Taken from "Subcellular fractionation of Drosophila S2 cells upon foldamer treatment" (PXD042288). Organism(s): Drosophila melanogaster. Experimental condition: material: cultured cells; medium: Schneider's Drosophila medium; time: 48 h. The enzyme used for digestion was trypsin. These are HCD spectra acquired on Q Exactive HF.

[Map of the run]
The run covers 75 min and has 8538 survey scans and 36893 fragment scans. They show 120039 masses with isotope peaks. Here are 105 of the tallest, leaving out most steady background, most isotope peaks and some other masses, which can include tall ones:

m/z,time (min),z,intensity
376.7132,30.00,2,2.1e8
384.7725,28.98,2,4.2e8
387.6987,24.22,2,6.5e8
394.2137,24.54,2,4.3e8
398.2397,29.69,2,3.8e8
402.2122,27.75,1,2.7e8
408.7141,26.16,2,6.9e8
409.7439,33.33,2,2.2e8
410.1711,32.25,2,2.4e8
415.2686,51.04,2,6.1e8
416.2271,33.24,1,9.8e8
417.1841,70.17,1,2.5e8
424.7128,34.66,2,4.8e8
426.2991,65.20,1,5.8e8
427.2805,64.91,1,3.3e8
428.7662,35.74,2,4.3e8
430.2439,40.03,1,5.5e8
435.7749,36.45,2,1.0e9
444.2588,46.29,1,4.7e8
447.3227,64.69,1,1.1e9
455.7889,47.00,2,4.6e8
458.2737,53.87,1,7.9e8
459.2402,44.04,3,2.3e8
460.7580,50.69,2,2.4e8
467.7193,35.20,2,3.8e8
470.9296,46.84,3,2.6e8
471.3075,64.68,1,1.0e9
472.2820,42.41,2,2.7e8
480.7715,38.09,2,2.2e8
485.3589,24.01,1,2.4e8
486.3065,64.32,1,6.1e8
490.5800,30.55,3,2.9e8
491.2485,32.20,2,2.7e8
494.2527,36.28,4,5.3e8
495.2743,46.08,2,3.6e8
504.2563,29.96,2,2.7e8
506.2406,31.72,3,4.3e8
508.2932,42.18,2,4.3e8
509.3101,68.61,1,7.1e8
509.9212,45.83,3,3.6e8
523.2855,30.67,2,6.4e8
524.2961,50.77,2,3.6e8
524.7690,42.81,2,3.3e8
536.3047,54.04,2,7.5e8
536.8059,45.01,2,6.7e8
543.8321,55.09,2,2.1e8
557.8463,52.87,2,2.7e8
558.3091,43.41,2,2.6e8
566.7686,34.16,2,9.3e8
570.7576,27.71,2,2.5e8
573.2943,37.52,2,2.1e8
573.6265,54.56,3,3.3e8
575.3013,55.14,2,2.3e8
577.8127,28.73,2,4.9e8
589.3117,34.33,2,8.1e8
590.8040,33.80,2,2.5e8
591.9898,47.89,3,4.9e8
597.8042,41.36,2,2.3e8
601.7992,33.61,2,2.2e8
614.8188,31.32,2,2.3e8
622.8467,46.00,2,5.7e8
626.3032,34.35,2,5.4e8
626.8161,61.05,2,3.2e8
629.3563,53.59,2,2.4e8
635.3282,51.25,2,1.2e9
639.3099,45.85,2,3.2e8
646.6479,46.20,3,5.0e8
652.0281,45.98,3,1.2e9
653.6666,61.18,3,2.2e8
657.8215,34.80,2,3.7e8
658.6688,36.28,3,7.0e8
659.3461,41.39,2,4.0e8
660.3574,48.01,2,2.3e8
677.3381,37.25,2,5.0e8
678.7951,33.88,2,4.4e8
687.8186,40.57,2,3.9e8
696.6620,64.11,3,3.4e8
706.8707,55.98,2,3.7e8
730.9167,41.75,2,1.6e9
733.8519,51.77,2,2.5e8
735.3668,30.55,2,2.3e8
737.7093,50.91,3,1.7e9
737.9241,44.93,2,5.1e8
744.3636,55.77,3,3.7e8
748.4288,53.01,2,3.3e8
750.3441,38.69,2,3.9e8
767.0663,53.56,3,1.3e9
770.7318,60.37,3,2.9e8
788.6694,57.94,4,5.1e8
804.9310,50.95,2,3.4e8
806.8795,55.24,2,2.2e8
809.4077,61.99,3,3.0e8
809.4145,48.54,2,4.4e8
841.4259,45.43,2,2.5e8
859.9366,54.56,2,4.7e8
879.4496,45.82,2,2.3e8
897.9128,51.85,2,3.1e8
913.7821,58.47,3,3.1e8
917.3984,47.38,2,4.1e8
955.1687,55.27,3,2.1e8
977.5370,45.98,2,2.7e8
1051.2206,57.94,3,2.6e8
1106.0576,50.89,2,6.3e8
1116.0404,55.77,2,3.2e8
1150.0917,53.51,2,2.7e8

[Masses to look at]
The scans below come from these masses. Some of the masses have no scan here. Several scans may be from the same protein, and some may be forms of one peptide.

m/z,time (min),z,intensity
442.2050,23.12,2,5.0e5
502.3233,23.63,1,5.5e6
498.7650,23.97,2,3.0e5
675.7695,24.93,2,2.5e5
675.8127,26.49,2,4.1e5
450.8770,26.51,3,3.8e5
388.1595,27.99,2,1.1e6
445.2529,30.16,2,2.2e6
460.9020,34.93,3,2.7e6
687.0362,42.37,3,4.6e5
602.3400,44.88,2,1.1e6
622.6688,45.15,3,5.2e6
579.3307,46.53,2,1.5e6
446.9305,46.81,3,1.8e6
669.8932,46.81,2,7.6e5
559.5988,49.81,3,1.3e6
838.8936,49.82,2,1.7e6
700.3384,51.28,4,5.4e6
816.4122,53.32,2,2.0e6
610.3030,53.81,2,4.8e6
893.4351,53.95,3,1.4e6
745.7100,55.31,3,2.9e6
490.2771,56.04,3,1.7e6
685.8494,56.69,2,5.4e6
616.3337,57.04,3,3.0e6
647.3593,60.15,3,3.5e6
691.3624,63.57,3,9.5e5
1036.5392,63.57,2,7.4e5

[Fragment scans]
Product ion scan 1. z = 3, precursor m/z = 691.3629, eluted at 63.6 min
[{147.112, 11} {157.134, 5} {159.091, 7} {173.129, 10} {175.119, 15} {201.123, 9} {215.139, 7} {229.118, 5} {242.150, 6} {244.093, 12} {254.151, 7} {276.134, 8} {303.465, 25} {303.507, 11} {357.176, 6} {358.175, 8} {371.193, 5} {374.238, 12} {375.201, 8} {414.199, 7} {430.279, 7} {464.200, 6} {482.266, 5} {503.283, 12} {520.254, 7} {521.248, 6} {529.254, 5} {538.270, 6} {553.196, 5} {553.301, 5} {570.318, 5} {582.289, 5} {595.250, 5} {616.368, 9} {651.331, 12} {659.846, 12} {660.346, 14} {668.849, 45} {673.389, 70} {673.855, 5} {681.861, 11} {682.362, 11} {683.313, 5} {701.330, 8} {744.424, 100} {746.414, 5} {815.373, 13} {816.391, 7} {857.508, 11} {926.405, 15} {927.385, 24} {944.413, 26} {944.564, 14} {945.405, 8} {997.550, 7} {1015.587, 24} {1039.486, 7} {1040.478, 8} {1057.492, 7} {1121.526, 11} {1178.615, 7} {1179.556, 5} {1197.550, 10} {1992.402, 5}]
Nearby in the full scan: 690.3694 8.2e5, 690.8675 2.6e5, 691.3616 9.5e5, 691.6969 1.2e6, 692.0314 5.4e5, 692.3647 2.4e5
First choice: QFVYYNELASIAGIENIK
ID confidence: 99%
Also possible: none
Peak identities:
[{147.112, 11} [y1] {157.134, 5} [none] {159.091, 7} [none] {173.129, 10} [int(SI-CO)] {175.119, 15} [none] {201.123, 9} [int(SI)] {215.139, 7} [none] {229.118, 5} [none] {242.150, 6} [int(IAG)] {244.093, 12} [int(NE)] {254.151, 7} [none] {276.134, 8} [b2] {303.465, 25} [none] {303.507, 11} [none] {357.176, 6} [int(NEL)] {358.175, 8} [b3-NH3] {371.193, 5} [int(AGIE)] {374.238, 12} [y3] {375.201, 8} [b3] {414.199, 7} [int(GIEN)] {430.279, 7} [none] {464.200, 6} [none] {482.266, 5} [none] {503.283, 12} [y4] {520.254, 7} [b4-H2O] {521.248, 6} [none] {529.254, 5} [none] {538.270, 6} [b4] {553.196, 5} [none] {553.301, 5} [none] {570.318, 5} [none] {582.289, 5} [none] {595.250, 5} [none] {616.368, 9} [y5] {651.331, 12} [none] {659.846, 12} [none] {660.346, 14} [none] {668.849, 45} [none] {673.389, 70} [y6] {673.855, 5} [none] {681.861, 11} [none] {682.362, 11} [none] {683.313, 5} [b5-H2O] {701.330, 8} [b5] {744.424, 100} [y7] {746.414, 5} [none] {815.373, 13} [b6] {816.391, 7} [none] {857.508, 11} [y8] {926.405, 15} [b7-H2O] {927.385, 24} [b7-NH3] {944.413, 26} [b7] {944.564, 14} [none] {945.405, 8} [none] {997.550, 7} [none] {1015.587, 24} [y10] {1039.486, 7} [b8-H2O] {1040.478, 8} [b8-NH3] {1057.492, 7} [b8] {1121.526, 11} [none] {1178.615, 7} [none] {1179.556, 5} [none] {1197.550, 10} [b10-H2O] {1992.402, 5} [none]]

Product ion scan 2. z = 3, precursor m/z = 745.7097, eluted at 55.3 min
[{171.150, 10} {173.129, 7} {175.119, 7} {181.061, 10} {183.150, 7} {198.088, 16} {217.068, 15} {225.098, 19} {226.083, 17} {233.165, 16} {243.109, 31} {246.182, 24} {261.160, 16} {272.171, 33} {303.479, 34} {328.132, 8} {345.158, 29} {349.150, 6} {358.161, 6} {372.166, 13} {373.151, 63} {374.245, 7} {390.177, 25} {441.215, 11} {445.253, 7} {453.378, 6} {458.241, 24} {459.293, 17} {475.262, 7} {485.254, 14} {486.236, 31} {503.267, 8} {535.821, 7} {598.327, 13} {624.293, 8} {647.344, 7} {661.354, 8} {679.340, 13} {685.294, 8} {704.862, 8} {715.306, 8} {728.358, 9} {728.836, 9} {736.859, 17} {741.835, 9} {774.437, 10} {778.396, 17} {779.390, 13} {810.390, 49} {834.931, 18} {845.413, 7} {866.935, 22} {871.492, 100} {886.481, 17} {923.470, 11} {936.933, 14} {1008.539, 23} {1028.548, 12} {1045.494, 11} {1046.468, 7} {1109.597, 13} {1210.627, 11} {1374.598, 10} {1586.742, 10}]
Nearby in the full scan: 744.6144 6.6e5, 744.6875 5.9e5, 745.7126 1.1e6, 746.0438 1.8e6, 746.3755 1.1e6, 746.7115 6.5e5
First choice: QNFLLFDM[+15.9949]TTHPLSDNVVK
ID confidence: 99%
Also possible: none
Peak identities:
[{171.150, 10} [none] {173.129, 7} [y3²⁺] {175.119, 7} [none] {181.061, 10} [none] {183.150, 7} [none] {198.088, 16} [none] {217.068, 15} [none] {225.098, 19} [b2-H2O] {226.083, 17} [b2-NH3] {233.165, 16} [int(FL-CO)] {243.109, 31} [b2] {246.182, 24} [y2] {261.160, 16} [int(FL)] {272.171, 33} [none] {303.479, 34} [none] {328.132, 8} [none] {345.158, 29} [none] {349.150, 6} [none] {358.161, 6} [none] {372.166, 13} [b3-H2O] {373.151, 63} [b3-NH3] {374.245, 7} [int(FLL)] {390.177, 25} [b3] {441.215, 11} [none] {445.253, 7} [none] {453.378, 6} [none] {458.241, 24} [none] {459.293, 17} [y4] {475.262, 7} [none] {485.254, 14} [b4-H2O] {486.236, 31} [b4-NH3] {503.267, 8} [b4] {535.821, 7} [none] {598.327, 13} [b5-H2O] {624.293, 8} [none] {647.344, 7} [y12-CH4SO²⁺] {661.354, 8} [y6] {679.340, 13} [y12²⁺] {685.294, 8} [none] {704.862, 8} [y13-CH4SO²⁺] {715.306, 8} [none] {728.358, 9} [none] {728.836, 9} [none] {736.859, 17} [y13²⁺] {741.835, 9} [none] {774.437, 10} [y7] {778.396, 17} [y14-CH4SO²⁺] {779.390, 13} [none] {810.390, 49} [y14²⁺] {834.931, 18} [y15-CH4SO²⁺] {845.413, 7} [none] {866.935, 22} [y15²⁺] {871.492, 100} [y8] {886.481, 17} [none] {923.470, 11} [y16²⁺] {936.933, 14} [b16-H2O²⁺] {1008.539, 23} [y9] {1028.548, 12} [none] {1045.494, 11} [none] {1046.468, 7} [none] {1109.597, 13} [y10] {1210.627, 11} [none] {1374.598, 10} [none] {1586.742, 10} [none]]

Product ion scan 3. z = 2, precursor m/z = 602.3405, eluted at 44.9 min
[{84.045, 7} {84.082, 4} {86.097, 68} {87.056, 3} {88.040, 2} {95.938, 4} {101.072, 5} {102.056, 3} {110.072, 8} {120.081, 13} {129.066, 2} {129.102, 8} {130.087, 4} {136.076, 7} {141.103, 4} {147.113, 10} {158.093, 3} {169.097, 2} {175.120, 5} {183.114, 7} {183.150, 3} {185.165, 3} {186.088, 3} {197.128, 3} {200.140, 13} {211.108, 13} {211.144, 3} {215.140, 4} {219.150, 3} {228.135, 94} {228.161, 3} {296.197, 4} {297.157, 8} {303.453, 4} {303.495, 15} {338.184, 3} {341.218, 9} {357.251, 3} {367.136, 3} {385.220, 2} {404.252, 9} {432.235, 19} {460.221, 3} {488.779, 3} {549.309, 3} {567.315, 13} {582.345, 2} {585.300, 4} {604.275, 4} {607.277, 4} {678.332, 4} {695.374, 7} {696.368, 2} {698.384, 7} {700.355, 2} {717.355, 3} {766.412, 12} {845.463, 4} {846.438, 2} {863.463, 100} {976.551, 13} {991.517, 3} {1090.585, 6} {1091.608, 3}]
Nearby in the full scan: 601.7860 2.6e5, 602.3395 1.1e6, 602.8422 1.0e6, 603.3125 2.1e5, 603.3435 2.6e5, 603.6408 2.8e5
First choice: INLPAQYGSLK
ID confidence: 99%
Also possible: none
Peak identities:
[{84.045, 7} [imm. Q-NH3] {84.082, 4} [imm. K-NH3] {86.097, 68} [imm. L/I] {87.056, 3} [imm. N] {88.040, 2} [none] {95.938, 4} [none] {101.072, 5} [imm. Q] {102.056, 3} [none] {110.072, 8} [none] {120.081, 13} [none] {129.066, 2} [none] {129.102, 8} [y1-H2O] {130.087, 4} [y1-NH3] {136.076, 7} [imm. Y] {141.103, 4} [int(PA-CO)] {147.113, 10} [y1] {158.093, 3} [none] {169.097, 2} [int(PA)] {175.120, 5} [none] {183.114, 7} [none] {183.150, 3} [int(LP-CO)] {185.165, 3} [none] {186.088, 3} [none] {197.128, 3} [none] {200.140, 13} [a2] {211.108, 13} [b2-NH3] {211.144, 3} [int(LP)] {215.140, 4} [none] {219.150, 3} [none] {228.135, 94} [b2] {228.161, 3} [none] {296.197, 4} [none] {297.157, 8} [int(PAQ)] {303.453, 4} [none] {303.495, 15} [none] {338.184, 3} [none] {341.218, 9} [b3] {357.251, 3} [none] {367.136, 3} [none] {385.220, 2} [none] {404.252, 9} [y4] {432.235, 19} [y8²⁺] {460.221, 3} [int(PAQY)] {488.779, 3} [y9²⁺] {549.309, 3} [y5-H2O] {567.315, 13} [y5] {582.345, 2} [none] {585.300, 4} [none] {604.275, 4} [int(PAQYGS)] {607.277, 4} [none] {678.332, 4} [none] {695.374, 7} [y6] {696.368, 2} [none] {698.384, 7} [none] {700.355, 2} [none] {717.355, 3} [none] {766.412, 12} [y7] {845.463, 4} [none] {846.438, 2} [y8-NH3] {863.463, 100} [y8] {976.551, 13} [y9] {991.517, 3} [none] {1090.585, 6} [y10] {1091.608, 3} [none]]

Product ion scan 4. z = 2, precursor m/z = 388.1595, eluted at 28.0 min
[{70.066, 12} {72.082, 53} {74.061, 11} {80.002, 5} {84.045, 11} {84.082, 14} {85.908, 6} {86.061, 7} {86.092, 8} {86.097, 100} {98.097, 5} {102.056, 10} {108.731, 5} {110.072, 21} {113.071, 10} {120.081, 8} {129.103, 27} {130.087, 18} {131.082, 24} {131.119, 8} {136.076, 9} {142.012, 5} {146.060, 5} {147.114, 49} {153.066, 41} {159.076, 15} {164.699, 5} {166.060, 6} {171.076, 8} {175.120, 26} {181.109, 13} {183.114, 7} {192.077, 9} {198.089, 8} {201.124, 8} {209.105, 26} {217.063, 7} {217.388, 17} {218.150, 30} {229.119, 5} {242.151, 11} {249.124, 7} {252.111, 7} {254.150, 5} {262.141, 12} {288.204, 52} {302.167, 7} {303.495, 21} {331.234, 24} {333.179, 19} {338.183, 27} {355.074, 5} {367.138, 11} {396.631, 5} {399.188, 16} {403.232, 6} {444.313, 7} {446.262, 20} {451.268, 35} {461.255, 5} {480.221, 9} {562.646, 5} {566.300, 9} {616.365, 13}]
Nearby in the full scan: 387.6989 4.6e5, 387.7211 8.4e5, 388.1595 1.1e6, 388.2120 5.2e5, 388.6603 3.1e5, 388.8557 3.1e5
First choice: unassigned

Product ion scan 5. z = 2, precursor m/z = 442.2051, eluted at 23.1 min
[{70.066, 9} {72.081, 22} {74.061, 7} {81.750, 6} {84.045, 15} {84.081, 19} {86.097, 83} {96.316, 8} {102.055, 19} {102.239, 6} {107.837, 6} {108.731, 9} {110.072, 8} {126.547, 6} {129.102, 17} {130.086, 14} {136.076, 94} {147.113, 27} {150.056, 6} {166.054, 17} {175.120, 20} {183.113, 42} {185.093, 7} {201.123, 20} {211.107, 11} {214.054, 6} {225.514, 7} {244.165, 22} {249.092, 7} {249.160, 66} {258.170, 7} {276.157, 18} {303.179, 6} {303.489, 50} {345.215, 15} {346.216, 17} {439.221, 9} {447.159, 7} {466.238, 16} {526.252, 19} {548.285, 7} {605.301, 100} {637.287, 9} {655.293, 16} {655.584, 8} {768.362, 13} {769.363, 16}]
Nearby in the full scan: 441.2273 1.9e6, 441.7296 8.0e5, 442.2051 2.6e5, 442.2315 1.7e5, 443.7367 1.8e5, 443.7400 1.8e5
First choice: EVESYEK
ID confidence: 95%
Also possible: none
Peak identities:
[{70.066, 9} [none] {72.081, 22} [imm. V] {74.061, 7} [none] {81.750, 6} [none] {84.045, 15} [imm. E-H2O] {84.081, 19} [imm. K-NH3] {86.097, 83} [none] {96.316, 8} [none] {102.055, 19} [a1] {102.239, 6} [none] {107.837, 6} [none] {108.731, 9} [none] {110.072, 8} [none] {126.547, 6} [none] {129.102, 17} [y1-H2O] {130.086, 14} [y1-NH3] {136.076, 94} [imm. Y] {147.113, 27} [y1] {150.056, 6} [none] {166.054, 17} [none] {175.120, 20} [none] {183.113, 42} [none] {185.093, 7} [none] {201.123, 20} [a2] {211.107, 11} [b2-H2O] {214.054, 6} [none] {225.514, 7} [none] {244.165, 22} [none] {249.092, 7} [none] {249.160, 66} [none] {258.170, 7} [none] {276.157, 18} [y2] {303.179, 6} [none] {303.489, 50} [none] {345.215, 15} [none] {346.216, 17} [none] {439.221, 9} [y3] {447.159, 7} [none] {466.238, 16} [none] {526.252, 19} [y4] {548.285, 7} [none] {605.301, 100} [none] {637.287, 9} [y5-H2O] {655.293, 16} [y5] {655.584, 8} [none] {768.362, 13} [none] {769.363, 16} [none]]

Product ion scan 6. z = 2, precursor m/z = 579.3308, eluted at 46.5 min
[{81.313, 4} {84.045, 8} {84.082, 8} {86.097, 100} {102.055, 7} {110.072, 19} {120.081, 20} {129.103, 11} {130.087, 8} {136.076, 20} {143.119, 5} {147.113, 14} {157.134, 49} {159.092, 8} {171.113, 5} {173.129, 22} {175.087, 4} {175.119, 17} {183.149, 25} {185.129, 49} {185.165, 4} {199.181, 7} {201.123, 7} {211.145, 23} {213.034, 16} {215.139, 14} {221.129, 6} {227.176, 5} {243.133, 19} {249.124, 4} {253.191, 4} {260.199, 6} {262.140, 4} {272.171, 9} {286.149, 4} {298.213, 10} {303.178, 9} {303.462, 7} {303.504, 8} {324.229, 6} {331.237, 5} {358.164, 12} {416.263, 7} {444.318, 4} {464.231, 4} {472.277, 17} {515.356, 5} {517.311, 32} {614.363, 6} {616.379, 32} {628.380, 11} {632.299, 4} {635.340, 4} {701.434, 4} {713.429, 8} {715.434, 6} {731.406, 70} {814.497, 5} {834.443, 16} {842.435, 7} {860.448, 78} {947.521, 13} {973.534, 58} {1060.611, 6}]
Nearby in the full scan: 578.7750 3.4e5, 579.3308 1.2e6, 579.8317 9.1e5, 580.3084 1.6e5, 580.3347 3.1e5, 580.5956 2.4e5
First choice: ALLEDVTIQR
ID confidence: 99%
Also possible: none
Peak identities:
[{81.313, 4} [none] {84.045, 8} [imm. E-H2O] {84.082, 8} [none] {86.097, 100} [imm. L/I] {102.055, 7} [imm. E] {110.072, 19} [none] {120.081, 20} [none] {129.103, 11} [none] {130.087, 8} [none] {136.076, 20} [none] {143.119, 5} [none] {147.113, 14} [none] {157.134, 49} [a2] {159.092, 8} [none] {171.113, 5} [none] {173.129, 22} [int(VT-CO)] {175.087, 4} [none] {175.119, 17} [y1] {183.149, 25} [none] {185.129, 49} [b2] {185.165, 4} [none] {199.181, 7} [int(LL-CO)] {201.123, 7} [int(VT)] {211.145, 23} [none] {213.034, 16} [none] {215.139, 14} [int(TI)] {221.129, 6} [none] {227.176, 5} [int(LL)] {243.133, 19} [int(LE)] {249.124, 4} [none] {253.191, 4} [none] {260.199, 6} [none] {262.140, 4} [none] {272.171, 9} [none] {286.149, 4} [y2-NH3] {298.213, 10} [b3] {303.178, 9} [y2] {303.462, 7} [none] {303.504, 8} [none] {324.229, 6} [none] {331.237, 5} [none] {358.164, 12} [int(LED)] {416.263, 7} [y3] {444.318, 4} [none] {464.231, 4} [none] {472.277, 17} [none] {515.356, 5} [none] {517.311, 32} [y4] {614.363, 6} [none] {616.379, 32} [y5] {628.380, 11} [none] {632.299, 4} [none] {635.340, 4} [none] {701.434, 4} [none] {713.429, 8} [none] {715.434, 6} [none] {731.406, 70} [y6] {814.497, 5} [none] {834.443, 16} [none] {842.435, 7} [y7-H2O] {860.448, 78} [y7] {947.521, 13} [none] {973.534, 58} [y8] {1060.611, 6} [none]]

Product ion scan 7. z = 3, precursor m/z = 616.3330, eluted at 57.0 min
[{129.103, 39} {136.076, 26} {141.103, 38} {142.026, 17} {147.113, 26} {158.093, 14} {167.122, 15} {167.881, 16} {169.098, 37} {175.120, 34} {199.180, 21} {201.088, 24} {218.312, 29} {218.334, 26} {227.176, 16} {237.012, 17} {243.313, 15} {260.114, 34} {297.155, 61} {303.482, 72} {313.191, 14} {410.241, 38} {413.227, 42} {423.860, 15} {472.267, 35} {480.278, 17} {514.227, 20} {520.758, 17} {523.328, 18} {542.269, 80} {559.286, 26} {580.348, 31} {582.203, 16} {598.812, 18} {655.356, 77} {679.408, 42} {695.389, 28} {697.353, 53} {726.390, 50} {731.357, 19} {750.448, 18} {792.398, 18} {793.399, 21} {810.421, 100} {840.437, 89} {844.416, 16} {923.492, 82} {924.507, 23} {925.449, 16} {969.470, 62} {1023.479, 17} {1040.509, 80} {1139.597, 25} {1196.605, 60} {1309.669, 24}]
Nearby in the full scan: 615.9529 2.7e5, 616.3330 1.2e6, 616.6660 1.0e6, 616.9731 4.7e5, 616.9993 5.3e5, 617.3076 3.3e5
First choice: GAPAQLLGVAENALETHR
ID confidence: 99%
Also possible: none
Peak identities:
[{129.103, 39} [none] {136.076, 26} [none] {141.103, 38} [none] {142.026, 17} [none] {147.113, 26} [none] {158.093, 14} [y1-NH3] {167.122, 15} [none] {167.881, 16} [none] {169.098, 37} [none] {175.120, 34} [y1] {199.180, 21} [none] {201.088, 24} [none] {218.312, 29} [none] {218.334, 26} [none] {227.176, 16} [none] {237.012, 17} [none] {243.313, 15} [none] {260.114, 34} [none] {297.155, 61} [b4] {303.482, 72} [none] {313.191, 14} [none] {410.241, 38} [int(PAQL)] {413.227, 42} [y3] {423.860, 15} [none] {472.267, 35} [none] {480.278, 17} [none] {514.227, 20} [none] {520.758, 17} [y9²⁺] {523.328, 18} [int(PAQLL)] {542.269, 80} [y4] {559.286, 26} [none] {580.348, 31} [int(PAQLLG)] {582.203, 16} [none] {598.812, 18} [y11²⁺] {655.356, 77} [y5] {679.408, 42} [none] {695.389, 28} [none] {697.353, 53} [none] {726.390, 50} [y6] {731.357, 19} [none] {750.448, 18} [none] {792.398, 18} [none] {793.399, 21} [none] {810.421, 100} [none] {840.437, 89} [y7] {844.416, 16} [none] {923.492, 82} [none] {924.507, 23} [none] {925.449, 16} [none] {969.470, 62} [y8] {1023.479, 17} [y9-NH3] {1040.509, 80} [y9] {1139.597, 25} [y10] {1196.605, 60} [y11] {1309.669, 24} [y12]]

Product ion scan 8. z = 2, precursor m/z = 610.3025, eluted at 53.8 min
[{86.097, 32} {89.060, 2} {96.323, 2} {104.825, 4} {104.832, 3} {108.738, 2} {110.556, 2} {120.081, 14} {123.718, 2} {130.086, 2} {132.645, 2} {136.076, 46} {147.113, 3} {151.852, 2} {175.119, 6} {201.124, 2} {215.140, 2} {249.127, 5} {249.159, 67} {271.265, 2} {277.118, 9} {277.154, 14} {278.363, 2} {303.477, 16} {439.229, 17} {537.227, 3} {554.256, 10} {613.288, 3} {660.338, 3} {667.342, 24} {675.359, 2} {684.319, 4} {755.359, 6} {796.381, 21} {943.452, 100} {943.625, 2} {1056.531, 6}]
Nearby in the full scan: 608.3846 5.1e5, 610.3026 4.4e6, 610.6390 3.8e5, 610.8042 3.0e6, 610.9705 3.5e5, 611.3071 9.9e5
First choice: YIFELDTYR
ID confidence: 99%
Also possible: none
Peak identities:
[{86.097, 32} [imm. L/I] {89.060, 2} [none] {96.323, 2} [none] {104.825, 4} [none] {104.832, 3} [none] {108.738, 2} [none] {110.556, 2} [none] {120.081, 14} [imm. F] {123.718, 2} [none] {130.086, 2} [none] {132.645, 2} [none] {136.076, 46} [imm. Y] {147.113, 3} [none] {151.852, 2} [none] {175.119, 6} [y1] {201.124, 2} [none] {215.140, 2} [none] {249.127, 5} [none] {249.159, 67} [a2] {271.265, 2} [none] {277.118, 9} [int(FE)] {277.154, 14} [b2] {278.363, 2} [none] {303.477, 16} [none] {439.229, 17} [y3] {537.227, 3} [y4-NH3] {554.256, 10} [y4] {613.288, 3} [none] {660.338, 3} [none] {667.342, 24} [y5] {675.359, 2} [none] {684.319, 4} [none] {755.359, 6} [none] {796.381, 21} [y6] {943.452, 100} [y7] {943.625, 2} [none] {1056.531, 6} [y8]]

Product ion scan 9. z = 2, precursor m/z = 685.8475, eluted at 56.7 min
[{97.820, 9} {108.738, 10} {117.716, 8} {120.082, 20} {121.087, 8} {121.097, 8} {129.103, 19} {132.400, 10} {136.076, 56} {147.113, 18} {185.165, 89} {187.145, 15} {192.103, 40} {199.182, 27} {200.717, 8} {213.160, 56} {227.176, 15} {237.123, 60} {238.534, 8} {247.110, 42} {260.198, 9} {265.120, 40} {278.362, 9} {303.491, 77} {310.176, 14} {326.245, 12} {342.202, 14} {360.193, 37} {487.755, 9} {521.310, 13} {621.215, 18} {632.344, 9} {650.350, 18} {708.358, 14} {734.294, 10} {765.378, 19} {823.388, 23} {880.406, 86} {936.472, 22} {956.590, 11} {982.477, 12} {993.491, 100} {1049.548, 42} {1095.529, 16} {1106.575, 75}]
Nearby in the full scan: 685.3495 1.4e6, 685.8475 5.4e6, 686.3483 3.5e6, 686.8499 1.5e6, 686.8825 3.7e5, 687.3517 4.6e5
First choice: YTILDDENFLK
ID confidence: 99%
Also possible: none
Peak identities:
[{97.820, 9} [none] {108.738, 10} [none] {117.716, 8} [none] {120.082, 20} [imm. F] {121.087, 8} [none] {121.097, 8} [none] {129.103, 19} [y1-H2O] {132.400, 10} [none] {136.076, 56} [imm. Y] {147.113, 18} [y1] {185.165, 89} [none] {187.145, 15} [none] {192.103, 40} [none] {199.182, 27} [int(IL-CO)] {200.717, 8} [none] {213.160, 56} [none] {227.176, 15} [int(IL)] {237.123, 60} [a2] {238.534, 8} [none] {247.110, 42} [b2-H2O] {260.198, 9} [y2] {265.120, 40} [b2] {278.362, 9} [none] {303.491, 77} [none] {310.176, 14} [none] {326.245, 12} [none] {342.202, 14} [int(ILD)] {360.193, 37} [b3-H2O] {487.755, 9} [none] {521.310, 13} [y4] {621.215, 18} [none] {632.344, 9} [y5-H2O] {650.350, 18} [y5] {708.358, 14} [none] {734.294, 10} [none] {765.378, 19} [y6] {823.388, 23} [none] {880.406, 86} [y7] {936.472, 22} [none] {956.590, 11} [none] {982.477, 12} [none] {993.491, 100} [y8] {1049.548, 42} [none] {1095.529, 16} [none] {1106.575, 75} [y9]]

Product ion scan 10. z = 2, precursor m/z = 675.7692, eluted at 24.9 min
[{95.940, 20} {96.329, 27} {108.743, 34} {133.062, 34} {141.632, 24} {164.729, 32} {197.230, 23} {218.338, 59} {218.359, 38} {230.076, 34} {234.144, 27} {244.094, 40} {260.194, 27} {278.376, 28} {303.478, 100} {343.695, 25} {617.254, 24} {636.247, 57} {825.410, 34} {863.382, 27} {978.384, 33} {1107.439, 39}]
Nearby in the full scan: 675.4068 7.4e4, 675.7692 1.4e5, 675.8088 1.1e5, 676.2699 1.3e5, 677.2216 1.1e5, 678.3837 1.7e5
First choice: DQEDNIDDGDSK
ID confidence: 90%
Also possible: none
Peak identities:
[{95.940, 20} [none] {96.329, 27} [none] {108.743, 34} [none] {133.062, 34} [none] {141.632, 24} [none] {164.729, 32} [none] {197.230, 23} [none] {218.338, 59} [none] {218.359, 38} [none] {230.076, 34} [none] {234.144, 27} [y2] {244.094, 40} [b2] {260.194, 27} [none] {278.376, 28} [none] {303.478, 100} [none] {343.695, 25} [none] {617.254, 24} [none] {636.247, 57} [y6] {825.410, 34} [none] {863.382, 27} [y8] {978.384, 33} [y9] {1107.439, 39} [y10]]

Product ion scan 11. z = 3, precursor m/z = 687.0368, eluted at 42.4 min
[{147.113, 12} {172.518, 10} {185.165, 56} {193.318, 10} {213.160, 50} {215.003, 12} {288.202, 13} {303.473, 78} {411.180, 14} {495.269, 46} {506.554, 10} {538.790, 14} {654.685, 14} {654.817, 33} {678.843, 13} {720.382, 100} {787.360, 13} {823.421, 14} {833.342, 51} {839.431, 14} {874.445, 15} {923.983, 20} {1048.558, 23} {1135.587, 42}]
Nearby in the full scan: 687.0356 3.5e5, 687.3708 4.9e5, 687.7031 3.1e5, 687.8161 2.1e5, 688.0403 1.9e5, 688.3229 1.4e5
First choice: LVVAENGGALSSQLPQPNHK
ID confidence: 90%
Also possible: none
Peak identities:
[{147.113, 12} [y1] {172.518, 10} [none] {185.165, 56} [a2] {193.318, 10} [none] {213.160, 50} [b2] {215.003, 12} [none] {288.202, 13} [none] {303.473, 78} [none] {411.180, 14} [none] {495.269, 46} [y4] {506.554, 10} [none] {538.790, 14} [none] {654.685, 14} [none] {654.817, 33} [none] {678.843, 13} [none] {720.382, 100} [y6] {787.360, 13} [none] {823.421, 14} [none] {833.342, 51} [none] {839.431, 14} [none] {874.445, 15} [y17²⁺] {923.983, 20} [y18²⁺] {1048.558, 23} [y9] {1135.587, 42} [y10]]

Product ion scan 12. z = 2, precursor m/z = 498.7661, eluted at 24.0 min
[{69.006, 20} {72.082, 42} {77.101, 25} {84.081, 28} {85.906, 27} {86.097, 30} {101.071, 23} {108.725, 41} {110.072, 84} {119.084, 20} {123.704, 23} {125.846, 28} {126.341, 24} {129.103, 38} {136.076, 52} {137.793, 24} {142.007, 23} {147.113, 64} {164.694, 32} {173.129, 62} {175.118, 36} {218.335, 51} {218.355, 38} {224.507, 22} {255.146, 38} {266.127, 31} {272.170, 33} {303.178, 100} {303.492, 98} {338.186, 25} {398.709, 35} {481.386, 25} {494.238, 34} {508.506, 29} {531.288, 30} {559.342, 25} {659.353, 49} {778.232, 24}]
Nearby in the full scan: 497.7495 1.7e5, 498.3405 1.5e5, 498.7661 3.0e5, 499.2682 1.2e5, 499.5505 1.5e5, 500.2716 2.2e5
First choice: SIHQLDQR
ID confidence: 98%
Also possible: none
Peak identities:
[{69.006, 20} [none] {72.082, 42} [none] {77.101, 25} [none] {84.081, 28} [none] {85.906, 27} [none] {86.097, 30} [imm. L/I] {101.071, 23} [imm. Q] {108.725, 41} [none] {110.072, 84} [imm. H] {119.084, 20} [none] {123.704, 23} [none] {125.846, 28} [none] {126.341, 24} [none] {129.103, 38} [none] {136.076, 52} [none] {137.793, 24} [none] {142.007, 23} [none] {147.113, 64} [none] {164.694, 32} [none] {173.129, 62} [a2] {175.118, 36} [y1] {218.335, 51} [none] {218.355, 38} [none] {224.507, 22} [none] {255.146, 38} [none] {266.127, 31} [none] {272.170, 33} [none] {303.178, 100} [y2] {303.492, 98} [none] {338.186, 25} [b3] {398.709, 35} [y6²⁺] {481.386, 25} [none] {494.238, 34} [int(HQLD)] {508.506, 29} [none] {531.288, 30} [y4] {559.342, 25} [none] {659.353, 49} [y5] {778.232, 24} [none]]

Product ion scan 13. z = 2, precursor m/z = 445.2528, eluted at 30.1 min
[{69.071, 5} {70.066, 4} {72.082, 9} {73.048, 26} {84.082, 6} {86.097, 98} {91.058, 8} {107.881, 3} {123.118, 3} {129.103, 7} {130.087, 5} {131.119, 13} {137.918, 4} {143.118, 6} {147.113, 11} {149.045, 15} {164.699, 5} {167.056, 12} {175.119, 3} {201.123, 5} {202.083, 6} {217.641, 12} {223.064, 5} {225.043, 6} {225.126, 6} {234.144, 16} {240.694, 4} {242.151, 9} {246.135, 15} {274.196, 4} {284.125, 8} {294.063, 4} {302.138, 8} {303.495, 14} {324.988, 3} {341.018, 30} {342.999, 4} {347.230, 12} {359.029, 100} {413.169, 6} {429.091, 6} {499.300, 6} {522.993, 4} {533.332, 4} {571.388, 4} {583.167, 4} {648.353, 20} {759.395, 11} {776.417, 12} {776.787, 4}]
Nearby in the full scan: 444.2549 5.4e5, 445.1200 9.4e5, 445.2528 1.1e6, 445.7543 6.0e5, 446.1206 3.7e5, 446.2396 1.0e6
First choice: IQDSVLSK
ID confidence: 99%
Also possible: none
Peak identities:
[{69.071, 5} [none] {70.066, 4} [none] {72.082, 9} [imm. V] {73.048, 26} [none] {84.082, 6} [imm. K-NH3] {86.097, 98} [imm. L/I] {91.058, 8} [none] {107.881, 3} [none] {123.118, 3} [none] {129.103, 7} [y1-H2O] {130.087, 5} [y1-NH3] {131.119, 13} [none] {137.918, 4} [none] {143.118, 6} [none] {147.113, 11} [y1] {149.045, 15} [none] {164.699, 5} [none] {167.056, 12} [none] {175.119, 3} [none] {201.123, 5} [none] {202.083, 6} [none] {217.641, 12} [none] {223.064, 5} [none] {225.043, 6} [none] {225.126, 6} [b2-NH3] {234.144, 16} [y2] {240.694, 4} [none] {242.151, 9} [b2] {246.135, 15} [none] {274.196, 4} [none] {284.125, 8} [int(DSV-H2O)] {294.063, 4} [none] {302.138, 8} [int(DSV)] {303.495, 14} [none] {324.988, 3} [none] {341.018, 30} [none] {342.999, 4} [none] {347.230, 12} [y3] {359.029, 100} [none] {413.169, 6} [none] {429.091, 6} [none] {499.300, 6} [none] {522.993, 4} [none] {533.332, 4} [y5] {571.388, 4} [none] {583.167, 4} [none] {648.353, 20} [y6] {759.395, 11} [y7-NH3] {776.417, 12} [y7] {776.787, 4} [none]]

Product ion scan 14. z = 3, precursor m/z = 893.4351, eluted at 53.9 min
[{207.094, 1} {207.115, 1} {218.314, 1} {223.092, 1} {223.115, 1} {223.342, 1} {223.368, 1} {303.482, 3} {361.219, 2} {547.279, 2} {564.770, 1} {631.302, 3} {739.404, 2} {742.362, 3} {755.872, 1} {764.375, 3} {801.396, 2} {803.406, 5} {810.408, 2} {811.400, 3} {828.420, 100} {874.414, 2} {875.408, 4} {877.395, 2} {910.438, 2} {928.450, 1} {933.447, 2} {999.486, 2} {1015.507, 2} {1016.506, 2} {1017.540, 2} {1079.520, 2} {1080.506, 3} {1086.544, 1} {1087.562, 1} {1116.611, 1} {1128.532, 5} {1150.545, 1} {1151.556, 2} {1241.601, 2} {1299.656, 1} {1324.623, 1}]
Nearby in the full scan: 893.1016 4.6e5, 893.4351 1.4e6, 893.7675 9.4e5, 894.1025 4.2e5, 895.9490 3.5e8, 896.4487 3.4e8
First choice: not identified

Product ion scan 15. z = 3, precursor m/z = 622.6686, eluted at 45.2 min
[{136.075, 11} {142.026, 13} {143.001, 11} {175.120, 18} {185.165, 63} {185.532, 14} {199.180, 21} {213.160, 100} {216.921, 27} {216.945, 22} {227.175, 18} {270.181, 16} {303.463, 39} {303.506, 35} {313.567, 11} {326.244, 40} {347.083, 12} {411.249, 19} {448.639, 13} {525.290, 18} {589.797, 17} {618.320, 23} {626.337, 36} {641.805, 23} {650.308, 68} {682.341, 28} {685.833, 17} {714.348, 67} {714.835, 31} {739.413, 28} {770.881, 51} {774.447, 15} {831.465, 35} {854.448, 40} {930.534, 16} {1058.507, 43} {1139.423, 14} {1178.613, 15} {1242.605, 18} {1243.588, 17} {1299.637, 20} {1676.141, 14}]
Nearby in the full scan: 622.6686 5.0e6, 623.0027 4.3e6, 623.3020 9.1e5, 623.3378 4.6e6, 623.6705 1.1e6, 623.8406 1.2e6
First choice: VLIIGAGPSGM[+15.9949]DITNHVR
ID confidence: 99%
Also possible: none
Peak identities:
[{136.075, 11} [none] {142.026, 13} [none] {143.001, 11} [none] {175.120, 18} [y1] {185.165, 63} [a2] {185.532, 14} [none] {199.180, 21} [int(LI-CO)] {213.160, 100} [b2] {216.921, 27} [none] {216.945, 22} [none] {227.175, 18} [int(LI)] {270.181, 16} [none] {303.463, 39} [none] {303.506, 35} [none] {313.567, 11} [none] {326.244, 40} [b3] {347.083, 12} [none] {411.249, 19} [y3] {448.639, 13} [none] {525.290, 18} [y4] {589.797, 17} [none] {618.320, 23} [none] {626.337, 36} [y5] {641.805, 23} [y12-NH3²⁺] {650.308, 68} [y12²⁺] {682.341, 28} [y14-CH4SO²⁺] {685.833, 17} [y13²⁺] {714.348, 67} [y14²⁺] {714.835, 31} [none] {739.413, 28} [y6] {770.881, 51} [y15²⁺] {774.447, 15} [none] {831.465, 35} [none] {854.448, 40} [y7] {930.534, 16} [none] {1058.507, 43} [y9] {1139.423, 14} [none] {1178.613, 15} [none] {1242.605, 18} [y11] {1243.588, 17} [none] {1299.637, 20} [none] {1676.141, 14} [none]]

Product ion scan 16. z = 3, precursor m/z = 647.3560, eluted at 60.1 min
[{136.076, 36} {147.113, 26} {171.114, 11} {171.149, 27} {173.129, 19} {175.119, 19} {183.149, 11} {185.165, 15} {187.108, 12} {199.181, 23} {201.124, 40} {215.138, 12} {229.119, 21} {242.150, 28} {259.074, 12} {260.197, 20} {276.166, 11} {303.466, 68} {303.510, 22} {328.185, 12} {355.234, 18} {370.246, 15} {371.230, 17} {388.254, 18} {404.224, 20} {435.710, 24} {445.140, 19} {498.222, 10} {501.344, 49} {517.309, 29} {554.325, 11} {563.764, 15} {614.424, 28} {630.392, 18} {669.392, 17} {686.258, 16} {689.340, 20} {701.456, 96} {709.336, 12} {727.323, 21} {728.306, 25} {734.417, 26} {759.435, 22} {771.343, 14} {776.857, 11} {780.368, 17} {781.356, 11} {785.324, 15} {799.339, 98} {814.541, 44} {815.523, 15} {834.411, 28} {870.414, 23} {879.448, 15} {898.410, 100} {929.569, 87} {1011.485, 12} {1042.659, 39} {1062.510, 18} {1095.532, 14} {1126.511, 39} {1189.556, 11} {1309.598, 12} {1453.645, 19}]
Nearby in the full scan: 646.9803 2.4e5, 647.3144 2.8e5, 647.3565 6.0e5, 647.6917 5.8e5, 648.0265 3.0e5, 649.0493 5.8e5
First choice: LSM[+15.9949]HGADAVLDLSLLQLK
ID confidence: 99%
Also possible: none
Peak identities:
[{136.076, 36} [none] {147.113, 26} [y1] {171.114, 11} [int(AV)] {171.149, 27} [none] {173.129, 19} [a2] {175.119, 19} [none] {183.149, 11} [none] {185.165, 15} [none] {187.108, 12} [none] {199.181, 23} [none] {201.124, 40} [b2] {215.138, 12} [none] {229.119, 21} [int(LD)] {242.150, 28} [int(LQ)] {259.074, 12} [none] {260.197, 20} [y2] {276.166, 11} [none] {303.466, 68} [none] {303.510, 22} [none] {328.185, 12} [int(VLD)] {355.234, 18} [int(LLQ)] {370.246, 15} [y3-H2O] {371.230, 17} [y3-NH3] {388.254, 18} [y3] {404.224, 20} [none] {435.710, 24} [none] {445.140, 19} [none] {498.222, 10} [none] {501.344, 49} [y4] {517.309, 29} [none] {554.325, 11} [none] {563.764, 15} [b11²⁺] {614.424, 28} [y5] {630.392, 18} [none] {669.392, 17} [none] {686.258, 16} [none] {689.340, 20} [none] {701.456, 96} [y6] {709.336, 12} [none] {727.323, 21} [none] {728.306, 25} [b7] {734.417, 26} [none] {759.435, 22} [none] {771.343, 14} [a8] {776.857, 11} [none] {780.368, 17} [none] {781.356, 11} [none] {785.324, 15} [none] {799.339, 98} [b8] {814.541, 44} [y7] {815.523, 15} [none] {834.411, 28} [b9-CH4SO] {870.414, 23} [a9] {879.448, 15} [none] {898.410, 100} [b9] {929.569, 87} [y8] {1011.485, 12} [b10] {1042.659, 39} [y9] {1062.510, 18} [none] {1095.532, 14} [none] {1126.511, 39} [b11] {1189.556, 11} [none] {1309.598, 12} [none] {1453.645, 19} [none]]

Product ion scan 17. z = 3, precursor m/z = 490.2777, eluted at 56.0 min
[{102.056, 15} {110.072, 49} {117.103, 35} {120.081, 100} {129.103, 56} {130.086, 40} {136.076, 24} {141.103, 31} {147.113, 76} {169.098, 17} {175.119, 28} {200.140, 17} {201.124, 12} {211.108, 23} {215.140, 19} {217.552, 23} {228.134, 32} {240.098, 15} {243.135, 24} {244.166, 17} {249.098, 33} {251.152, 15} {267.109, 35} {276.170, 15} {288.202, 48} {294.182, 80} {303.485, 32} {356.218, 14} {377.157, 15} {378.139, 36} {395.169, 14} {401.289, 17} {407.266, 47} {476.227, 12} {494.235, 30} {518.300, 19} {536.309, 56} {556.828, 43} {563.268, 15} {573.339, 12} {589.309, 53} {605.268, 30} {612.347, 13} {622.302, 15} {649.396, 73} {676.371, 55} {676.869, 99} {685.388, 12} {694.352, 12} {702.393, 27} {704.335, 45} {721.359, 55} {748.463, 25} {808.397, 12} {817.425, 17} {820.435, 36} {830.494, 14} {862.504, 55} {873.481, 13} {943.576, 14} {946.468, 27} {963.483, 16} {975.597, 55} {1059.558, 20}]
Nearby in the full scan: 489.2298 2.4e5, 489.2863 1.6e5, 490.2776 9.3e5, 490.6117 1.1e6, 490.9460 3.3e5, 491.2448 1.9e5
First choice: VQEHLNVLELFK
ID confidence: 99%
Also possible: none
Peak identities:
[{102.056, 15} [imm. E] {110.072, 49} [imm. H] {117.103, 35} [none] {120.081, 100} [imm. F] {129.103, 56} [y1-H2O] {130.086, 40} [y1-NH3] {136.076, 24} [none] {141.103, 31} [none] {147.113, 76} [y1] {169.098, 17} [none] {175.119, 28} [none] {200.140, 17} [a2] {201.124, 12} [none] {211.108, 23} [b2-NH3] {215.140, 19} [int(LE-CO)] {217.552, 23} [none] {228.134, 32} [b2] {240.098, 15} [none] {243.135, 24} [int(LE)] {244.166, 17} [none] {249.098, 33} [int(EH-H2O)] {251.152, 15} [int(HL)] {267.109, 35} [int(EH)] {276.170, 15} [y2-H2O] {288.202, 48} [none] {294.182, 80} [y2] {303.485, 32} [none] {356.218, 14} [int(LEL)] {377.157, 15} [int(QEH-H2O)] {378.139, 36} [none] {395.169, 14} [int(QEH)] {401.289, 17} [none] {407.266, 47} [y3] {476.227, 12} [b4-H2O] {494.235, 30} [b4] {518.300, 19} [y4-H2O] {536.309, 56} [y4] {556.828, 43} [y9²⁺] {563.268, 15} [none] {573.339, 12} [none] {589.309, 53} [b5-H2O] {605.268, 30} [none] {612.347, 13} [y10-H2O²⁺] {622.302, 15} [none] {649.396, 73} [y5] {676.371, 55} [y11-H2O²⁺] {676.869, 99} [y11-NH3²⁺] {685.388, 12} [y11²⁺] {694.352, 12} [none] {702.393, 27} [none] {704.335, 45} [b6-NH3] {721.359, 55} [b6] {748.463, 25} [y6] {808.397, 12} [none] {817.425, 17} [none] {820.435, 36} [b7] {830.494, 14} [none] {862.504, 55} [y7] {873.481, 13} [none] {943.576, 14} [none] {946.468, 27} [none] {963.483, 16} [none] {975.597, 55} [y8] {1059.558, 20} [none]]

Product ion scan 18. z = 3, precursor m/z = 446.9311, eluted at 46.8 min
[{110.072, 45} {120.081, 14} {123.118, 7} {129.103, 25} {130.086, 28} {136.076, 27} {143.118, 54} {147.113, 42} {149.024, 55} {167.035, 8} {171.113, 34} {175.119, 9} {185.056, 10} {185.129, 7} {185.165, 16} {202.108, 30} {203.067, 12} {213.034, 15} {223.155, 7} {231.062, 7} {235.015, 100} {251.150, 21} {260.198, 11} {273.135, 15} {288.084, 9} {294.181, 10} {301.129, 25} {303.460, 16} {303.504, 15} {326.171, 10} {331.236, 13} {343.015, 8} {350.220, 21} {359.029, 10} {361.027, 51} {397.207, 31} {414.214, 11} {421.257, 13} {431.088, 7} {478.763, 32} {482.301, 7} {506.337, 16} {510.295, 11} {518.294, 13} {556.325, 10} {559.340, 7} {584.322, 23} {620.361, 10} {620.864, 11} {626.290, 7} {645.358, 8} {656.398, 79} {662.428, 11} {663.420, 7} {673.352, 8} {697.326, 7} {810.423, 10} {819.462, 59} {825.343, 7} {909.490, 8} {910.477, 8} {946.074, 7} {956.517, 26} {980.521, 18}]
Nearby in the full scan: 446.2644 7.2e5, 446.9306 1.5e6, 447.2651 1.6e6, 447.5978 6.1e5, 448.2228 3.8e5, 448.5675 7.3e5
First choice: VAVIHYPLDAIK
ID confidence: 99%
Also possible: none
Peak identities:
[{110.072, 45} [imm. H] {120.081, 14} [none] {123.118, 7} [none] {129.103, 25} [y1-H2O] {130.086, 28} [y1-NH3] {136.076, 27} [imm. Y] {143.118, 54} [a2] {147.113, 42} [y1] {149.024, 55} [none] {167.035, 8} [none] {171.113, 34} [b2] {175.119, 9} [none] {185.056, 10} [none] {185.129, 7} [none] {185.165, 16} [none] {202.108, 30} [none] {203.067, 12} [none] {213.034, 15} [none] {223.155, 7} [none] {231.062, 7} [none] {235.015, 100} [none] {251.150, 21} [none] {260.198, 11} [y2] {273.135, 15} [none] {288.084, 9} [none] {294.181, 10} [none] {301.129, 25} [none] {303.460, 16} [none] {303.504, 15} [none] {326.171, 10} [int(PLD)] {331.236, 13} [y3] {343.015, 8} [none] {350.220, 21} [int(VIH)] {359.029, 10} [none] {361.027, 51} [none] {397.207, 31} [int(PLDA)] {414.214, 11} [int(IHY)] {421.257, 13} [int(AVIH)] {431.088, 7} [none] {478.763, 32} [y8²⁺] {482.301, 7} [none] {506.337, 16} [none] {510.295, 11} [int(PLDAI)] {518.294, 13} [none] {556.325, 10} [none] {559.340, 7} [y5] {584.322, 23} [none] {620.361, 10} [y11²⁺] {620.864, 11} [y11²⁺ M+1] {626.290, 7} [none] {645.358, 8} [none] {656.398, 79} [y6] {662.428, 11} [none] {663.420, 7} [none] {673.352, 8} [none] {697.326, 7} [none] {810.423, 10} [none] {819.462, 59} [y7] {825.343, 7} [none] {909.490, 8} [none] {910.477, 8} [none] {946.074, 7} [none] {956.517, 26} [y8] {980.521, 18} [none]]

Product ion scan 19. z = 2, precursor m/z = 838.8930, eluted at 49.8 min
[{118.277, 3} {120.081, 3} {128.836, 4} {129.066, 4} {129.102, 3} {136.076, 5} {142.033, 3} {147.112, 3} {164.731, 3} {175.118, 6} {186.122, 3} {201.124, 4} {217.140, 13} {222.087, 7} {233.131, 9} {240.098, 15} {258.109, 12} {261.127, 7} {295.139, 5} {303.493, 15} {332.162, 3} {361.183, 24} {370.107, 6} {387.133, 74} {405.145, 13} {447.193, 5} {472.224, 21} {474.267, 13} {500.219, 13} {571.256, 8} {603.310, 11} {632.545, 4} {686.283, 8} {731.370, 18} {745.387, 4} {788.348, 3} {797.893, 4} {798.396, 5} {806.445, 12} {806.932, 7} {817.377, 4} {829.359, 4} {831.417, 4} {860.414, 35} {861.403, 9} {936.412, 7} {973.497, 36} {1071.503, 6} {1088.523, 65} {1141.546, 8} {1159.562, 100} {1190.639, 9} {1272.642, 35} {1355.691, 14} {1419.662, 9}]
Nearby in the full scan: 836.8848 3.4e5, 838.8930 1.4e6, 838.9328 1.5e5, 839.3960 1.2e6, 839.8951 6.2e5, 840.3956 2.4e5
First choice: EQM[+15.9949]IADLEQEIGER
ID confidence: 99%
Also possible: none
Peak identities:
[{118.277, 3} [none] {120.081, 3} [none] {128.836, 4} [none] {129.066, 4} [none] {129.102, 3} [none] {136.076, 5} [none] {142.033, 3} [none] {147.112, 3} [none] {164.731, 3} [none] {175.118, 6} [y1] {186.122, 3} [none] {201.124, 4} [none] {217.140, 13} [none] {222.087, 7} [none] {233.131, 9} [int(M[+15.9949]I-CO)] {240.098, 15} [b2-H2O] {258.109, 12} [b2] {261.127, 7} [int(M[+15.9949]I)] {295.139, 5} [none] {303.493, 15} [none] {332.162, 3} [int(M[+15.9949]IA)] {361.183, 24} [y3] {370.107, 6} [none] {387.133, 74} [b3-H2O] {405.145, 13} [b3] {447.193, 5} [int(M[+15.9949]IAD)] {472.224, 21} [none] {474.267, 13} [y4] {500.219, 13} [b4-H2O] {571.256, 8} [b5-H2O] {603.310, 11} [y5] {632.545, 4} [none] {686.283, 8} [b6-H2O] {731.370, 18} [y6] {745.387, 4} [none] {788.348, 3} [none] {797.893, 4} [none] {798.396, 5} [none] {806.445, 12} [none] {806.932, 7} [none] {817.377, 4} [b7] {829.359, 4} [none] {831.417, 4} [none] {860.414, 35} [y7] {861.403, 9} [none] {936.412, 7} [none] {973.497, 36} [y8] {1071.503, 6} [y9-NH3] {1088.523, 65} [y9] {1141.546, 8} [y10-H2O] {1159.562, 100} [y10] {1190.639, 9} [none] {1272.642, 35} [y11] {1355.691, 14} [y12-CH4SO] {1419.662, 9} [none]]

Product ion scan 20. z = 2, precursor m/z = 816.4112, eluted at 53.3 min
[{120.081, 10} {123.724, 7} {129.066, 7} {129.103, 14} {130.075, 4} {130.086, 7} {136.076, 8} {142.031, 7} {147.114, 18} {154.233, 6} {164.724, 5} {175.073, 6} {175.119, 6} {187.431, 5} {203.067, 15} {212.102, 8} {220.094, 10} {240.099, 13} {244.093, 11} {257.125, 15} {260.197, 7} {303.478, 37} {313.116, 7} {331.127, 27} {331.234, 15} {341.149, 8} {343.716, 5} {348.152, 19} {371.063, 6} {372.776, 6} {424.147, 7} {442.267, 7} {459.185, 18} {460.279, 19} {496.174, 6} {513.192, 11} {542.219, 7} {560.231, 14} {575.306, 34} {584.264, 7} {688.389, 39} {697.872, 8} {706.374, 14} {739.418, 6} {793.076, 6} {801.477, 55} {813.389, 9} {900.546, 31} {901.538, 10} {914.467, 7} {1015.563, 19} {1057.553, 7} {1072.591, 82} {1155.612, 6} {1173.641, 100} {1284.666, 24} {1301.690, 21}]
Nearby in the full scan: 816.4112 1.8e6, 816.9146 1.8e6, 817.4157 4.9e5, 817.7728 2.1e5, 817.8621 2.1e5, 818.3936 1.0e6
First choice: SDQQTGDVLLDEALK
ID confidence: 99%
Also possible: none
Peak identities:
[{120.081, 10} [none] {123.724, 7} [none] {129.066, 7} [none] {129.103, 14} [y1-H2O] {130.075, 4} [none] {130.086, 7} [y1-NH3] {136.076, 8} [none] {142.031, 7} [none] {147.114, 18} [y1] {154.233, 6} [none] {164.724, 5} [none] {175.073, 6} [a2] {175.119, 6} [none] {187.431, 5} [none] {203.067, 15} [b2] {212.102, 8} [none] {220.094, 10} [none] {240.099, 13} [none] {244.093, 11} [int(DQ)] {257.125, 15} [int(QQ)] {260.197, 7} [y2] {303.478, 37} [none] {313.116, 7} [b3-H2O] {331.127, 27} [b3] {331.234, 15} [y3] {341.149, 8} [none] {343.716, 5} [none] {348.152, 19} [none] {371.063, 6} [none] {372.776, 6} [none] {424.147, 7} [none] {442.267, 7} [y4-H2O] {459.185, 18} [b4] {460.279, 19} [y4] {496.174, 6} [none] {513.192, 11} [none] {542.219, 7} [b5-H2O] {560.231, 14} [b5] {575.306, 34} [y5] {584.264, 7} [none] {688.389, 39} [y6] {697.872, 8} [none] {706.374, 14} [y13-H2O²⁺] {739.418, 6} [none] {793.076, 6} [none] {801.477, 55} [y7] {813.389, 9} [none] {900.546, 31} [y8] {901.538, 10} [none] {914.467, 7} [none] {1015.563, 19} [y9] {1057.553, 7} [none] {1072.591, 82} [y10] {1155.612, 6} [none] {1173.641, 100} [y11] {1284.666, 24} [y12-NH3] {1301.690, 21} [y12]]

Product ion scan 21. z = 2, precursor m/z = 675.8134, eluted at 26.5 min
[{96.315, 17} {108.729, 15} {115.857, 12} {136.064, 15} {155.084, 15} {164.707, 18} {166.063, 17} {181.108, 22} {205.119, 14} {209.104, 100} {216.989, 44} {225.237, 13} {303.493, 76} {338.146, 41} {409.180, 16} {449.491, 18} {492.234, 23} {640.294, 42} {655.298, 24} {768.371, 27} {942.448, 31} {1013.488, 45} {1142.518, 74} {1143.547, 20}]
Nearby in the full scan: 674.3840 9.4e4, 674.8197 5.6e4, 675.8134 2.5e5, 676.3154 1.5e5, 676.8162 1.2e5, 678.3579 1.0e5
First choice: AHEASSLYSEEK
ID confidence: 99%
Also possible: none
Peak identities:
[{96.315, 17} [none] {108.729, 15} [none] {115.857, 12} [none] {136.064, 15} [none] {155.084, 15} [none] {164.707, 18} [none] {166.063, 17} [none] {181.108, 22} [a2] {205.119, 14} [none] {209.104, 100} [b2] {216.989, 44} [none] {225.237, 13} [none] {303.493, 76} [none] {338.146, 41} [b3] {409.180, 16} [b4] {449.491, 18} [none] {492.234, 23} [y4] {640.294, 42} [y11²⁺] {655.298, 24} [y5] {768.371, 27} [y6] {942.448, 31} [y8] {1013.488, 45} [y9] {1142.518, 74} [y10] {1143.547, 20} [none]]

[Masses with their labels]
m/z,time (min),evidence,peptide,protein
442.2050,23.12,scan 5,EVESYEK,mop
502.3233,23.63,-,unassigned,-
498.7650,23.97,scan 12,SIHQLDQR,rod
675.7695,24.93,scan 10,DQEDNIDDGDSK,sau
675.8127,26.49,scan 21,AHEASSLYSEEK,mop
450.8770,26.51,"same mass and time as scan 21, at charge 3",AHEASSLYSEEK,mop
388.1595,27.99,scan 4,unassigned,-
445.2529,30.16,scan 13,IQDSVLSK,sau
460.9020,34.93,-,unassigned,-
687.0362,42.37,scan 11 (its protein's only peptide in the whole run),LVVAENGGALSSQLPQPNHK,miple2 (rests on one peptide)
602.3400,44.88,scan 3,INLPAQYGSLK,rod
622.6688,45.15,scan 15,VLIIGAGPSGM[+15.9949]DITNHVR,Fmo2
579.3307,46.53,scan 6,ALLEDVTIQR,rod
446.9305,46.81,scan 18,VAVIHYPLDAIK,rod
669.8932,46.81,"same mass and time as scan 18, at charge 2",VAVIHYPLDAIK,rod
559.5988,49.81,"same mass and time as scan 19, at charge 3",EQM[+15.9949]IADLEQEIGER,Fmo2
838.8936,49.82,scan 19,EQM[+15.9949]IADLEQEIGER,Fmo2
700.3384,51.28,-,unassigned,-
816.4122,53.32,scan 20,SDQQTGDVLLDEALK,sau
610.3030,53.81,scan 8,YIFELDTYR,Fmo2
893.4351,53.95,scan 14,unassigned,-
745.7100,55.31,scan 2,QNFLLFDM[+15.9949]TTHPLSDNVVK,sau
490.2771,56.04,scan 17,VQEHLNVLELFK,rod
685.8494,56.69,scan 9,YTILDDENFLK,Fmo2
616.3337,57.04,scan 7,GAPAQLLGVAENALETHR,mop
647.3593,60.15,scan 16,LSM[+15.9949]HGADAVLDLSLLQLK,mop
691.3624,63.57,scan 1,QFVYYNELASIAGIENIK,Fmo2
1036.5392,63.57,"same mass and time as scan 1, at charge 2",QFVYYNELASIAGIENIK,Fmo2

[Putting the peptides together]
- Scans 1, 8, 9, 15 and 19: 5 peptides of Flavin-containing monooxygenase (Fmo2, Q95V23). These scans cover residues 194-211, 339-352, 370-387, 401-409 and 413-423 of its 429 residues.
- Scans 2, 10, 13 and 20: 4 peptides of Golgi phosphoprotein 3 homolog sauron (sau, Q9VQ93). These scans cover residues 41-52, 120-134, 188-206 and 213-220 of its 294 residues.
- Scans 3, 6, 12, 17 and 18: 5 peptides of Rough deal protein (rod, O96695). These scans cover residues 126-133, 173-182, 242-252, 902-913 and 1100-1111 of its 2098 residues.
- Scans 5, 7, 16 and 21: 4 peptides of SD03094p (mop, Q960G3). These scans cover residues 371-382, 1512-1518, 1677-1694 and 1699-1716 of its 1838 residues.